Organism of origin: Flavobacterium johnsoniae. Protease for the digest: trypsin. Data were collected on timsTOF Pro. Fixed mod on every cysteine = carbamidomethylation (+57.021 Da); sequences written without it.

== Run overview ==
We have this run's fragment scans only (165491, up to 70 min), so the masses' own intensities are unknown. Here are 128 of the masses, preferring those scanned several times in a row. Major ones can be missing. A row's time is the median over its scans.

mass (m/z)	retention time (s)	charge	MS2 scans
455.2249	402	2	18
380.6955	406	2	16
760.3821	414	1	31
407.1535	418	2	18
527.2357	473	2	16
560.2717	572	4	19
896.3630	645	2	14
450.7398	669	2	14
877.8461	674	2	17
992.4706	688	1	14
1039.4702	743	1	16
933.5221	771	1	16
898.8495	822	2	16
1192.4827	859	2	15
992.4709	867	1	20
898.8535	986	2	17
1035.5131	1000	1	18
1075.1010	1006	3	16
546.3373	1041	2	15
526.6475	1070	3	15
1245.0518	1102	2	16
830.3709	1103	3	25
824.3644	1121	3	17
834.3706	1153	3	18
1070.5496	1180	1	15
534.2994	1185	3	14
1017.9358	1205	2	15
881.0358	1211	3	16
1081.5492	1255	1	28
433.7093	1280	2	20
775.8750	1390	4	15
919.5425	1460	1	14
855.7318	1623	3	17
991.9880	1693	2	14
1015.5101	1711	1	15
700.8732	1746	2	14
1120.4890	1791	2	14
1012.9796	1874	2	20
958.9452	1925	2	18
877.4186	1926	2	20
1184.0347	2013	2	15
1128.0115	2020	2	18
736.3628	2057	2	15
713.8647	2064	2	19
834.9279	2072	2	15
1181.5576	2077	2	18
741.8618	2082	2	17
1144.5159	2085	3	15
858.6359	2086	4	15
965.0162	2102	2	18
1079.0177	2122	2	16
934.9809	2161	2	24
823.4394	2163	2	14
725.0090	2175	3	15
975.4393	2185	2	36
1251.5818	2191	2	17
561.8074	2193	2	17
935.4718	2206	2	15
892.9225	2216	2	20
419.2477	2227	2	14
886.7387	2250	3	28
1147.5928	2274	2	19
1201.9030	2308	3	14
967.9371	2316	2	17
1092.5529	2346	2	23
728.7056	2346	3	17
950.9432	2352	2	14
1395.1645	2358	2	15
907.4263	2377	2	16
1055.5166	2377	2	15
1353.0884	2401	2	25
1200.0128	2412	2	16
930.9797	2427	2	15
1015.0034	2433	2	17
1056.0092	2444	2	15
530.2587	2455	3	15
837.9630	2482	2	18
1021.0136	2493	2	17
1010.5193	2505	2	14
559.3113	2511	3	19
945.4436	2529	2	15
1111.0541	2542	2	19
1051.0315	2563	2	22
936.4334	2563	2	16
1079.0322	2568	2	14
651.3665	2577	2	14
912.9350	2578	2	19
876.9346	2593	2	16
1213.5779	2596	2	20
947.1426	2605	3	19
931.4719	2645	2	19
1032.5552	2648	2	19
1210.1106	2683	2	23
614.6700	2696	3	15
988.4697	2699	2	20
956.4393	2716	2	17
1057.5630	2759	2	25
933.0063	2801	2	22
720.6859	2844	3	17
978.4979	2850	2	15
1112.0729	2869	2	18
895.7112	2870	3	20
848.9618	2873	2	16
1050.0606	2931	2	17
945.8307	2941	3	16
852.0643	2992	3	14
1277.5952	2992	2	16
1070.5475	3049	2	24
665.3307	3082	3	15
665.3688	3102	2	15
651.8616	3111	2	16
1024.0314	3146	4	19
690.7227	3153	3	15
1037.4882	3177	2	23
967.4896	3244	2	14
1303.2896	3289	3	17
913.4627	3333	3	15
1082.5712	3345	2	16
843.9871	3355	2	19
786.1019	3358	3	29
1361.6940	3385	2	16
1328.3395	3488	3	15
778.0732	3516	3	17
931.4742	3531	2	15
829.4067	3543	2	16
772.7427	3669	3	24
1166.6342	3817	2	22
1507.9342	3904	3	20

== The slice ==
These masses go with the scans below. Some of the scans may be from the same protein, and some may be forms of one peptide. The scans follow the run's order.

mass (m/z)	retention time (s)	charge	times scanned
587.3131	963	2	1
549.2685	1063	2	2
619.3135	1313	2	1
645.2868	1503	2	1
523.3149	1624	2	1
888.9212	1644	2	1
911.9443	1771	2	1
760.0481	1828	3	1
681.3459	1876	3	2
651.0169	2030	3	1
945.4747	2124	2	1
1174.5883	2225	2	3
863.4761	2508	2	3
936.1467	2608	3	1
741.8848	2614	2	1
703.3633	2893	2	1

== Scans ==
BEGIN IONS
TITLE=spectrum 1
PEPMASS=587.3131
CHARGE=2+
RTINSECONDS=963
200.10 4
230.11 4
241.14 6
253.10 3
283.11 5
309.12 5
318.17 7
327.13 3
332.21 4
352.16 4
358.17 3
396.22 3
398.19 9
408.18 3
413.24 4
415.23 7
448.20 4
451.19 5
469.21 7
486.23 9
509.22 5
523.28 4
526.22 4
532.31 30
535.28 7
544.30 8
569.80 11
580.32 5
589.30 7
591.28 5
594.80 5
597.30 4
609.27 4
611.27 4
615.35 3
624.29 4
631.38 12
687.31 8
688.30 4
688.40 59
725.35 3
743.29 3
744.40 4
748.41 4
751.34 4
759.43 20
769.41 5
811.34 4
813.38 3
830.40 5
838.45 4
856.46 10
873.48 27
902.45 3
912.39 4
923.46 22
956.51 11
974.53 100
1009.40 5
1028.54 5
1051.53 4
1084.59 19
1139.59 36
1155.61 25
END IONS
Peptide call: AQTNAGVTLNGK
Estimated probability: 99%
Protein: SusC-like TonB-dependent receptor (Fjoh_4255, A5FC08)
Peak labels: 200.10: b2, 230.11: internal QT, 318.17: y3, 469.21: b5-17, 486.23: b5, 526.22: b6-17, 532.31: y5, 631.38: y6, 688.40: y7, 725.35: b8-18, 759.43: y8, 838.45: b9-18, 856.46: b9, 873.48: y9, 956.51: y10-18, 974.53: y10, 1084.59: y11-18

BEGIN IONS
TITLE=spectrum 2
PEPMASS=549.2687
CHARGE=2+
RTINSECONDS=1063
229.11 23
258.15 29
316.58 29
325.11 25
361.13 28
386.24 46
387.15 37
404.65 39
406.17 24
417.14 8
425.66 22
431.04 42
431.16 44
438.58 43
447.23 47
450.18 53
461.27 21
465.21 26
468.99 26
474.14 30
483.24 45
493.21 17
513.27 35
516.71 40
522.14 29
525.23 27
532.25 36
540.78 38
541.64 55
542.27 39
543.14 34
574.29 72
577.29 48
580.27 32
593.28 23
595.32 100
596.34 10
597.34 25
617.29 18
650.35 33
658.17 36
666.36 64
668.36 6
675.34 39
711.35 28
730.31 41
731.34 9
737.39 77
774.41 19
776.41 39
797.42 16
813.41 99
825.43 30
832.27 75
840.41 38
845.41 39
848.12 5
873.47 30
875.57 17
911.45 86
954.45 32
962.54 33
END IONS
Peptide call: DASSAAIYGSR
Estimated probability: 90%
Protein: SusC-like TonB-dependent receptor (Fjoh_4255, A5FC08)
Peak labels: 361.13: b4, 447.23: y9-18(2+), 465.21: y4-17, 483.24: y10-17(2+), 595.32: y5, 666.36: y6, 737.39: y7, 911.45: y9

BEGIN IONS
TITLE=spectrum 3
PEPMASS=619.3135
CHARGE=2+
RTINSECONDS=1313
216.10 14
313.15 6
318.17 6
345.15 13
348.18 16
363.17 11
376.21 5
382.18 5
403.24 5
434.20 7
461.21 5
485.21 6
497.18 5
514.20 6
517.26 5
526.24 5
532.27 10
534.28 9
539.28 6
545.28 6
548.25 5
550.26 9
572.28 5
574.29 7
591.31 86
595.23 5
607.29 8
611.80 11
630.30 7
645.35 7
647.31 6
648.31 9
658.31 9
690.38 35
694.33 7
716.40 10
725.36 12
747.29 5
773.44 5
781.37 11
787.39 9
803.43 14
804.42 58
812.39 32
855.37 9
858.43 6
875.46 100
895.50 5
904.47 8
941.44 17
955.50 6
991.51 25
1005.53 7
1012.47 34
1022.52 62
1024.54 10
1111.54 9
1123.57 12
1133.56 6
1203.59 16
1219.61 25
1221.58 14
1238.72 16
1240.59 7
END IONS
Peptide call: NTFANVGSVSNK
Estimated probability: 99%
Protein: SusC-like TonB-dependent receptor (Fjoh_4255, A5FC08)
Peak labels: 216.10: b2, 345.15: b3-18, 348.18: y3, 363.17: b3, 434.20: b4, 517.26: y5-17, 534.28: y5, 548.25: b5, 574.29: y6-17, 591.31: y6, 647.31: b6, 690.38: y7, 787.39: y8-17, 804.42: y8, 858.43: y9-17, 875.46: y9, 1022.52: y10, 1123.57: y11

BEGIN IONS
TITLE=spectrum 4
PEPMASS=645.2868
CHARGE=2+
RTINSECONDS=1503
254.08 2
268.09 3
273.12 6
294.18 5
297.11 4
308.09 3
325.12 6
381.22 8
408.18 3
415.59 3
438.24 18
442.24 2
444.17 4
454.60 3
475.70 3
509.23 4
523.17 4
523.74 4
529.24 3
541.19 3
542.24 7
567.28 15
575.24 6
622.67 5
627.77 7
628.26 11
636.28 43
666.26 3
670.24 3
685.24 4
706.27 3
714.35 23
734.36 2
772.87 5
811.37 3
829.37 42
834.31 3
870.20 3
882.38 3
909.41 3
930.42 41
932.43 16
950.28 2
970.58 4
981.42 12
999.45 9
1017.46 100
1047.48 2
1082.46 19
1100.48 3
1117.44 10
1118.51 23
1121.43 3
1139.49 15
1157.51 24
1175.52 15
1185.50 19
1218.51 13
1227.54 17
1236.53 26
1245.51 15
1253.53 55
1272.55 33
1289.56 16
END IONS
Peptide call: NGTSTDFEGSFK
Estimated probability: 99%
Protein: SusC-like TonB-dependent receptor (Fjoh_4255, A5FC08)
Peak labels: 273.12: b3, 294.18: y2, 381.22: y3, 438.24: y4, 444.17: b5-17, 509.23: y9(2+), 567.28: y5, 636.28: precursor-18(2+), 706.27: b7-17, 714.35: y6, 811.37: y7-18, 829.37: y7, 834.31: b8-18, 930.42: y8, 999.45: y9-18, 1017.46: y9, 1100.48: y10-18, 1118.51: y10, 1157.51: y11-18, 1175.52: y11

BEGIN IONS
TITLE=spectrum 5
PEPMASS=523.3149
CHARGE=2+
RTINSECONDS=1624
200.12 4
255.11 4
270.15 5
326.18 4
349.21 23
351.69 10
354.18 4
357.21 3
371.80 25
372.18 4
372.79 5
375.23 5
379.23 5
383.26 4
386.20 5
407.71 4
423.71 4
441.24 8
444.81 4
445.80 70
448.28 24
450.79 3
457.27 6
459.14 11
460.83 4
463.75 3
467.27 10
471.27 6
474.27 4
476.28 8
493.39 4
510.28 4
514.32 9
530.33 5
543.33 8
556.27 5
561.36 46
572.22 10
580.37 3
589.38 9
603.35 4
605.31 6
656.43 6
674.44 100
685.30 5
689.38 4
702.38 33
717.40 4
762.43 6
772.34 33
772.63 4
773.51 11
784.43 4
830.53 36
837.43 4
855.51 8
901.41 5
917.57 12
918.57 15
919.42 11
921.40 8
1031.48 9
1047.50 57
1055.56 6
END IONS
Peptide call: GASGVIIVTTK
Estimated probability: 99%
Protein: SusC-like TonB-dependent receptor (Fjoh_4255, A5FC08)
Peak labels: 255.11: b4-18, 349.21: y3, 354.18: b5-18, 357.21: internal SGVI, 372.18: b5, 448.28: y4, 467.27: b6-18, 561.36: y5, 656.43: y6-18, 674.44: y6, 773.51: y7, 830.53: y8, 917.57: y9

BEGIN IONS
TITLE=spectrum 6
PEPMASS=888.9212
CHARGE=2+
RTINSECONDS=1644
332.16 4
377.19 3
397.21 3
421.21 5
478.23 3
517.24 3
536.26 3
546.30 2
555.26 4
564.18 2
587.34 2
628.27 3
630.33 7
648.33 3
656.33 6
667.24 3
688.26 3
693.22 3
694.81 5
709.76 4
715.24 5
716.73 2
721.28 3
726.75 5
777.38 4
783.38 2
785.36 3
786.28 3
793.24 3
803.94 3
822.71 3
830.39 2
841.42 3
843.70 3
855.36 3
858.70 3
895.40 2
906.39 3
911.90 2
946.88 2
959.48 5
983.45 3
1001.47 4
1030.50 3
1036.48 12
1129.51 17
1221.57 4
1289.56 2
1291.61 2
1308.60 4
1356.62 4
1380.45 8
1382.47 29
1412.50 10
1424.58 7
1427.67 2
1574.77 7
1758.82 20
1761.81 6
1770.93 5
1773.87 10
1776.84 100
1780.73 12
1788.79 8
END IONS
Peptide call: TTFAGGIENTETSASYK
Estimated probability: 99%
Protein: SusC-like TonB-dependent receptor (Fjoh_4255, A5FC08)
Peak labels: 332.16: b3-18, 397.21: y3, 421.21: b4, 478.23: b5, 517.24: b6-18, 630.33: b7-18, 648.33: b7, 656.33: y6, 777.38: b8, 785.36: y7, 983.45: y9-17, 1129.51: y10, 1356.62: y13, 1427.67: y14

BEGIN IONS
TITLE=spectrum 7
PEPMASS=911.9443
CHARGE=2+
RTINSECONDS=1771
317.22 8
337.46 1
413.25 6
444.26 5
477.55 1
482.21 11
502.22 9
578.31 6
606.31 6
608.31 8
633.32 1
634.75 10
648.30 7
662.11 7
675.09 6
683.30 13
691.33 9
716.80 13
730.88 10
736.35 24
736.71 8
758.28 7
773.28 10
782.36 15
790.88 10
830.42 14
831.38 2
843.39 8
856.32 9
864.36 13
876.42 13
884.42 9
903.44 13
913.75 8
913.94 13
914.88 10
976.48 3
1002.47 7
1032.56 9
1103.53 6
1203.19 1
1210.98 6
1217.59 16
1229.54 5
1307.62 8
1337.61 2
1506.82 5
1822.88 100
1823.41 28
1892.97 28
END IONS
Peptide call: LESIYNQDQVSDIGNK
Estimated probability: 90%
Protein: SusC-like TonB-dependent receptor (Fjoh_4255, A5FC08)
Peak labels: 413.25: y4-18, 606.31: b5, 633.32: y6, 782.36: y14-17(2+), 790.88: y14(2+), 830.42: b7-18, 831.38: b7-17, 903.44: precursor-17(2+), 1103.53: y10, 1217.59: y11, 1822.88: precursor

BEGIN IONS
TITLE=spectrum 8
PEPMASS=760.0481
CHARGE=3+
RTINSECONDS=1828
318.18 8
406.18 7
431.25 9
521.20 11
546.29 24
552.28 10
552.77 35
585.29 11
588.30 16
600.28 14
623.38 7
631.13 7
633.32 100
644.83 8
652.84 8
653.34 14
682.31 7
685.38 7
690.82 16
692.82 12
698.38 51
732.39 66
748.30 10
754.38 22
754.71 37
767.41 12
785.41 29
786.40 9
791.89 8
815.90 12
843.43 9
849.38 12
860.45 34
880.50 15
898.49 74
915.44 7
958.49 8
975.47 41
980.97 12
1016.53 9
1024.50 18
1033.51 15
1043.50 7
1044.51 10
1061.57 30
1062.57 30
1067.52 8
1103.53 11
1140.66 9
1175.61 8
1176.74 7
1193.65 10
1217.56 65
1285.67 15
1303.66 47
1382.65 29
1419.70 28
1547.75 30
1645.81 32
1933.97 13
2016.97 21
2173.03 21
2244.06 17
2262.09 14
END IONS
Relative to scan 7, the neutral mass is about 455.25 Da heavier. Recurring here: scan 7's y6 and y10. Moved by the same mass: that scan's b5 to 1061.57 (b9 here).
Peptide call: NVNKLESIYNQDQVSDIGNK
Estimated probability: 99%
Protein: SusC-like TonB-dependent receptor (Fjoh_4255, A5FC08)
Peak labels: 318.18: y3, 521.20: internal YNQD, 546.29: y5, 552.28: y10(2+), 588.30: b10(2+), 600.28: y11-18(2+), 633.32: y6, 682.31: y12-17(2+), 690.82: y12(2+), 698.38: b6, 732.39: y7, 754.38: precursor-17(3+), 767.41: b7-18, 785.41: b7, 843.43: y8-17, 860.45: y8, 880.50: b8-18, 898.49: b8, 915.44: b16-18(2+), 975.47: y9, 980.97: b17(2+), 1024.50: y18-17(2+), 1061.57: b9, 1062.57: b9 M+1, 1103.53: y10, 1175.61: b10, 1217.56: y11, 1285.67: b11-18, 1303.66: b11, 1645.81: b14, 1933.97: y17-17

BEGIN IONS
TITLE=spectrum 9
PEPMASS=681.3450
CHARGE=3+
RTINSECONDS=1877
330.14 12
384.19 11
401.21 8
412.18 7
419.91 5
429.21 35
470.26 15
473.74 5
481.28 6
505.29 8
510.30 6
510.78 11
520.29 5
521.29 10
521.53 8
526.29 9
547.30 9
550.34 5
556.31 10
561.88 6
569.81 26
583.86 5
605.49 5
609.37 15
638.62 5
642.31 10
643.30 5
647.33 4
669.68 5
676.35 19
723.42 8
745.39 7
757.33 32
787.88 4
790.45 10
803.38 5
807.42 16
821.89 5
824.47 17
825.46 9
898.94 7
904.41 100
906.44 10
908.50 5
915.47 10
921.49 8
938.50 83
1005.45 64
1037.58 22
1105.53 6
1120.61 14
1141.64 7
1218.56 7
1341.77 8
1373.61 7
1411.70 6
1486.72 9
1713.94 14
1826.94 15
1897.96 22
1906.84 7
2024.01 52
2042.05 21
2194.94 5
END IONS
Peptide call: SGANVKPGINVTFDSSYGTK
Estimated probability: 99%
Protein: SusC-like TonB-dependent receptor (Fjoh_4255, A5FC08)
Peak labels: 330.14: b4, 412.18: b5-17, 429.21: b5, 481.28: internal PGINV, 510.78: b11-17(2+), 569.81: b12(2+), 642.31: y6, 757.33: y7, 787.88: b16(2+), 807.42: y15(2+), 824.47: b9, 904.41: y8, 921.49: b10-17, 938.50: b10, 1005.45: y9, 1037.58: b11, 1120.61: b12-18, 1218.56: y11, 1826.94: y17, 1897.96: y18

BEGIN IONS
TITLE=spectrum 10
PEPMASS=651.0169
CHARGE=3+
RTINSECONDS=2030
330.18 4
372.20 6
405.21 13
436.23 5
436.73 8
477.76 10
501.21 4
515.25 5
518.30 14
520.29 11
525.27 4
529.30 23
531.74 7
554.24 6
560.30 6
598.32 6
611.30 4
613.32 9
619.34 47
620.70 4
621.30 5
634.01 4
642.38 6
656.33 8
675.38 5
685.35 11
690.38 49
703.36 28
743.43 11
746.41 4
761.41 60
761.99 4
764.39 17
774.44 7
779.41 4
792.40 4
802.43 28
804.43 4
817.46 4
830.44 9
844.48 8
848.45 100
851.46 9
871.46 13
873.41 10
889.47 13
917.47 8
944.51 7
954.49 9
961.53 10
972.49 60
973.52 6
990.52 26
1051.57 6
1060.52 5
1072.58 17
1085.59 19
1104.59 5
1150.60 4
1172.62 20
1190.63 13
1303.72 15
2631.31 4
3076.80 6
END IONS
Peptide call: KTDLTGSVSTISAATITER
Estimated probability: 99%
Protein: SusC-like TonB-dependent receptor (Fjoh_4255, A5FC08)
Peak labels: 372.20: y7-18(2+), 405.21: y3, 436.23: b9-18(2+), 518.30: y4, 598.32: b6-18, 619.34: y5, 685.35: b7-18, 690.38: y6, 703.36: b7, 761.41: y7, 774.44: a8, 802.43: b8, 830.44: y8-18, 848.45: y8, 889.47: b9, 944.51: y9-17, 961.53: y9, 990.52: b10, 1085.59: b11-18, 1172.62: b12-18, 1190.63: b12
Probable second peptide in the scan: MVVETTIPGVEK/2 at m/z 651.85, with 330.18: b3, 529.30: y5, 743.43: y7, 844.48: y8, 871.46: b8, 973.52: y9

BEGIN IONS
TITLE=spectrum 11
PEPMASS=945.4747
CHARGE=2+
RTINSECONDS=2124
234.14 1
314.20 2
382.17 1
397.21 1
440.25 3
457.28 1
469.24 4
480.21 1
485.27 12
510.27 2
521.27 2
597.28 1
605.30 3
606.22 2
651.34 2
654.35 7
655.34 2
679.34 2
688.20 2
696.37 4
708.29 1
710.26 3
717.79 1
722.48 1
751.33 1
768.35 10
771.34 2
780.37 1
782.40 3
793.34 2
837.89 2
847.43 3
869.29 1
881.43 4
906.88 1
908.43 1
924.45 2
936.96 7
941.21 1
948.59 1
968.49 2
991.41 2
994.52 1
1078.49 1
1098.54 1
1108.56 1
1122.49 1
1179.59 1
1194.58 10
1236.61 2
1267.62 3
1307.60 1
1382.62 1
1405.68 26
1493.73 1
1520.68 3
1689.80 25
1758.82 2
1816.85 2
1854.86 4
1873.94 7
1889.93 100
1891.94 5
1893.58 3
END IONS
Peptide call: TVIGNPNPEWQGSLYSK
Estimated probability: 99%
Protein: SusC-like TonB-dependent receptor (Fjoh_4255, A5FC08)
Peak labels: 314.20: b3, 397.21: y3, 485.27: b5, 654.35: y6, 679.34: b7-17, 696.37: b7, 780.37: y14-17(2+), 782.40: y7, 936.96: precursor-17(2+), 968.49: y8, 1108.56: b10, 1194.58: y10, 1236.61: b11, 1405.68: y12, 1493.73: b14, 1689.80: y15

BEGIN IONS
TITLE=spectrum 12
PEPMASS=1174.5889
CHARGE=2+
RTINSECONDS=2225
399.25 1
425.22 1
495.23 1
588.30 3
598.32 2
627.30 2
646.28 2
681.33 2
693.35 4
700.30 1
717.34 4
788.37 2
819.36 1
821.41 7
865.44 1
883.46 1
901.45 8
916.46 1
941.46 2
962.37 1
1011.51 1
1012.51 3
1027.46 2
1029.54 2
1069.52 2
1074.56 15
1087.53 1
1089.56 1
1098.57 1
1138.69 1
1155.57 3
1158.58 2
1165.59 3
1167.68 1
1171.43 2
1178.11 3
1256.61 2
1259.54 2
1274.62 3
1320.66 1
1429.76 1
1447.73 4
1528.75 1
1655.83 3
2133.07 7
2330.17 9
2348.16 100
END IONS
Peptide call: NTTSALEAIQGSTPGVQISSSSGR
Estimated probability: 90%
Protein: SusC-like TonB-dependent receptor (Fjoh_4255, A5FC08)
Peak labels: 588.30: b6, 693.35: y7, 700.30: b7-17, 717.34: b7, 788.37: b8, 821.41: y8, 883.46: b9-18, 901.45: b9, 1011.51: b10-18, 1012.51: b10-17, 1029.54: b10, 1069.52: b11-17, 1074.56: y11, 1155.57: b12-18, 1158.58: y12-17, 1165.59: precursor-18(2+), 1256.61: b13-18, 1274.62: b13, 1447.73: y15, 1655.83: b17, 2133.07: y22, 2348.16: precursor

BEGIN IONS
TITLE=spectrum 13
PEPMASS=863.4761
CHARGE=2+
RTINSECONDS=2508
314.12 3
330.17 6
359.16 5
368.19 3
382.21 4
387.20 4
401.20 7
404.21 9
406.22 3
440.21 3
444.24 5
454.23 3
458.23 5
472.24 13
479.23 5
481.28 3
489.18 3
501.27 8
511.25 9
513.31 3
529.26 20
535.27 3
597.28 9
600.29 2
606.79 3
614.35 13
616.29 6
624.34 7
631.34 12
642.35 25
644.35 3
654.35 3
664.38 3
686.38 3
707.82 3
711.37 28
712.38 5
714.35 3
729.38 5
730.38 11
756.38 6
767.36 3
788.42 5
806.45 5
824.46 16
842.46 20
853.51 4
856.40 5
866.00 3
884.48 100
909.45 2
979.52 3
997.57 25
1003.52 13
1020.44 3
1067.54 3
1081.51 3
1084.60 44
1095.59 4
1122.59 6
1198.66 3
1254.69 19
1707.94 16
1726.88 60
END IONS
Peptide call: ITDAAGLSLPGVNIQEK
Estimated probability: 99%
Protein: SusC-like TonB-dependent receptor (Fjoh_4255, A5FC08)
Peak labels: 330.17: b3, 401.20: b4, 404.21: y3, 444.24: a5, 454.23: b5-18, 472.24: b5, 481.28: internal PGVNI, 501.27: a6, 511.25: b6-18, 529.26: b6, 614.35: a7, 624.34: b7-18, 631.34: y5, 642.35: b7, 711.37: b8-18, 729.38: b8, 824.46: b9-18, 842.46: b9, 884.48: y8, 997.57: y9, 1084.60: y10, 1254.69: y12

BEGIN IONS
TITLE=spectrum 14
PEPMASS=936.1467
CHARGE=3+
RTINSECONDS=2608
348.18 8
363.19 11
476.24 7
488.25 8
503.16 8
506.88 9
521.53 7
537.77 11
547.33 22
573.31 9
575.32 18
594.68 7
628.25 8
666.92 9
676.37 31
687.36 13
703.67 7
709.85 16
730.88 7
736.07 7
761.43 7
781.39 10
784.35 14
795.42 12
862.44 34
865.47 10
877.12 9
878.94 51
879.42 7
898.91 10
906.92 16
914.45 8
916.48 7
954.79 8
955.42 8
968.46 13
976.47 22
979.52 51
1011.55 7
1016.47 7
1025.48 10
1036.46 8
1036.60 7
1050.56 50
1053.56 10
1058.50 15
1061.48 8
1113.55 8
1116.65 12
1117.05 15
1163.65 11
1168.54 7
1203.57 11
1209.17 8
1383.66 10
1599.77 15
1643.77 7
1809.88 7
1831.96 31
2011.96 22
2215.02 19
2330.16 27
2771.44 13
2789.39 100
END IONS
Peptide call: LSQFVTGENPEAQQNIANATQSFIAK
Estimated probability: 90%
Protein: Major facilitator superfamily MFS_1 (Fjoh_1355, A5FK86)
Peak labels: 476.24: b4, 547.33: y5-18, 573.31: y11-18(2+), 575.32: b5, 676.37: b6, 862.44: b8, 865.47: y8, 976.47: b9, 979.52: y9, 1050.56: y10, 1163.65: y11, 1383.66: b13-18, 1643.77: b15, 1809.88: b17-18, 2215.02: y21-17

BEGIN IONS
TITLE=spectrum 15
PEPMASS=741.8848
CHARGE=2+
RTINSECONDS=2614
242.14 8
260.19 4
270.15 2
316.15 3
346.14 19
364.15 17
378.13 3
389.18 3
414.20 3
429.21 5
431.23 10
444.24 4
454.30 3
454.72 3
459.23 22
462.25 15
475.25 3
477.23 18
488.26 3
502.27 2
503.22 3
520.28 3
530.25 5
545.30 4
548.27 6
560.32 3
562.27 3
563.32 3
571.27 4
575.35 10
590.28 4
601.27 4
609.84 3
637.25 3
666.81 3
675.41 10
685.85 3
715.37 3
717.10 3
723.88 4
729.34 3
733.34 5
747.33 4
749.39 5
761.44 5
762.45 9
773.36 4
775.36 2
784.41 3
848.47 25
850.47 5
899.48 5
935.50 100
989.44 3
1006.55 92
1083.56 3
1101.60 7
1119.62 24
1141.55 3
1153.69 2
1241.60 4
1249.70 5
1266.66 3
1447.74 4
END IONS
Peptide call: ESFLASSSVISDLK
Estimated probability: 99%
Protein: SusC-like TonB-dependent receptor (Fjoh_4255, A5FC08)
Peak labels: 260.19: y2, 316.15: internal ISD, 346.14: b3-18, 364.15: b3, 444.24: y4-18, 459.23: b4-18, 462.25: y4, 477.23: b4, 520.28: a5, 548.27: b5, 560.32: y11(2+), 761.44: y7, 848.47: y8, 935.50: y9, 1006.55: y10, 1101.60: y11-18, 1119.62: y11

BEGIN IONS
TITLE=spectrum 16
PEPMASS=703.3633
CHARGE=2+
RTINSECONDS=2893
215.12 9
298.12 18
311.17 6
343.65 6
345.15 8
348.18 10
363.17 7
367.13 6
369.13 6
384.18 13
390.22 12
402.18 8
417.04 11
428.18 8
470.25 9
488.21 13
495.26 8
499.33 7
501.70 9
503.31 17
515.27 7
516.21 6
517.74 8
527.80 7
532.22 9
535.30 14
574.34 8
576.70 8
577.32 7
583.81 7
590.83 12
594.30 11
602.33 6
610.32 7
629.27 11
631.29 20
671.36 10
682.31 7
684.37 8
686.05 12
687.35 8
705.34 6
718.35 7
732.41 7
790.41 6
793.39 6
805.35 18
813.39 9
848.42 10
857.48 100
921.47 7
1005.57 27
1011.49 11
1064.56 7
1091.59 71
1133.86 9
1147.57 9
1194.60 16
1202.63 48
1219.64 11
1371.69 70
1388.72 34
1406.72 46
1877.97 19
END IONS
Peptide call: WQSFPSVALGWK
Estimated probability: 99%
Protein: SusC-like TonB-dependent receptor (Fjoh_4255, A5FC08)
Peak labels: 298.12: b2-17, 363.17: internal QSF, 390.22: y3, 402.18: b3, 503.31: y4, 532.22: b4-17, 574.34: y5, 610.32: y11(2+), 629.27: b5-17, 857.48: y8, 1091.59: y10, 1202.63: y11-17, 1219.64: y11

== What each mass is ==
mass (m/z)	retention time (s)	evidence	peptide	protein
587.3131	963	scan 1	AQTNAGVTLNGK	SusC-like TonB-dependent receptor (A5FC08)
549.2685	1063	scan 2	DASSAAIYGSR	SusC-like TonB-dependent receptor (A5FC08)
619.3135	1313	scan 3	NTFANVGSVSNK	SusC-like TonB-dependent receptor (A5FC08)
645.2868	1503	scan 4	NGTSTDFEGSFK	SusC-like TonB-dependent receptor (A5FC08)
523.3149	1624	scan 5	GASGVIIVTTK	SusC-like TonB-dependent receptor (A5FC08)
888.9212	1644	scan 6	TTFAGGIENTETSASYK	SusC-like TonB-dependent receptor (A5FC08)
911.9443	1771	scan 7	LESIYNQDQVSDIGNK	SusC-like TonB-dependent receptor (A5FC08)
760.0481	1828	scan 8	NVNKLESIYNQDQVSDIGNK	SusC-like TonB-dependent receptor (A5FC08)
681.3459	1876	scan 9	SGANVKPGINVTFDSSYGTK	SusC-like TonB-dependent receptor (A5FC08)
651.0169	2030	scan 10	KTDLTGSVSTISAATITER	SusC-like TonB-dependent receptor (A5FC08)
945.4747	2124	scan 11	TVIGNPNPEWQGSLYSK	SusC-like TonB-dependent receptor (A5FC08)
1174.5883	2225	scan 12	NTTSALEAIQGSTPGVQISSSSGR	SusC-like TonB-dependent receptor (A5FC08)
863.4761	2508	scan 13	ITDAAGLSLPGVNIQEK	SusC-like TonB-dependent receptor (A5FC08)
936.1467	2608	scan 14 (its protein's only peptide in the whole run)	LSQFVTGENPEAQQNIANATQSFIAK	Major facilitator superfamily MFS_1 (A5FK86) (rests on one peptide)
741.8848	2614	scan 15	ESFLASSSVISDLK	SusC-like TonB-dependent receptor (A5FC08)
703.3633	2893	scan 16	WQSFPSVALGWK	SusC-like TonB-dependent receptor (A5FC08)

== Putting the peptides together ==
- Scans 1, 2, 3, 4, 5, 6, 7, 8, 9, 10, 11, 12, 13, 15 and 16: 15 peptides of SusC-like TonB-dependent receptor (Fjoh_4255, A5FC08). These scans cover residues 40-56, 60-71, 125-167, 215-256, 481-509, 626-637, 641-654, 751-762, 789-808 and 862-878 of its 1034 residues.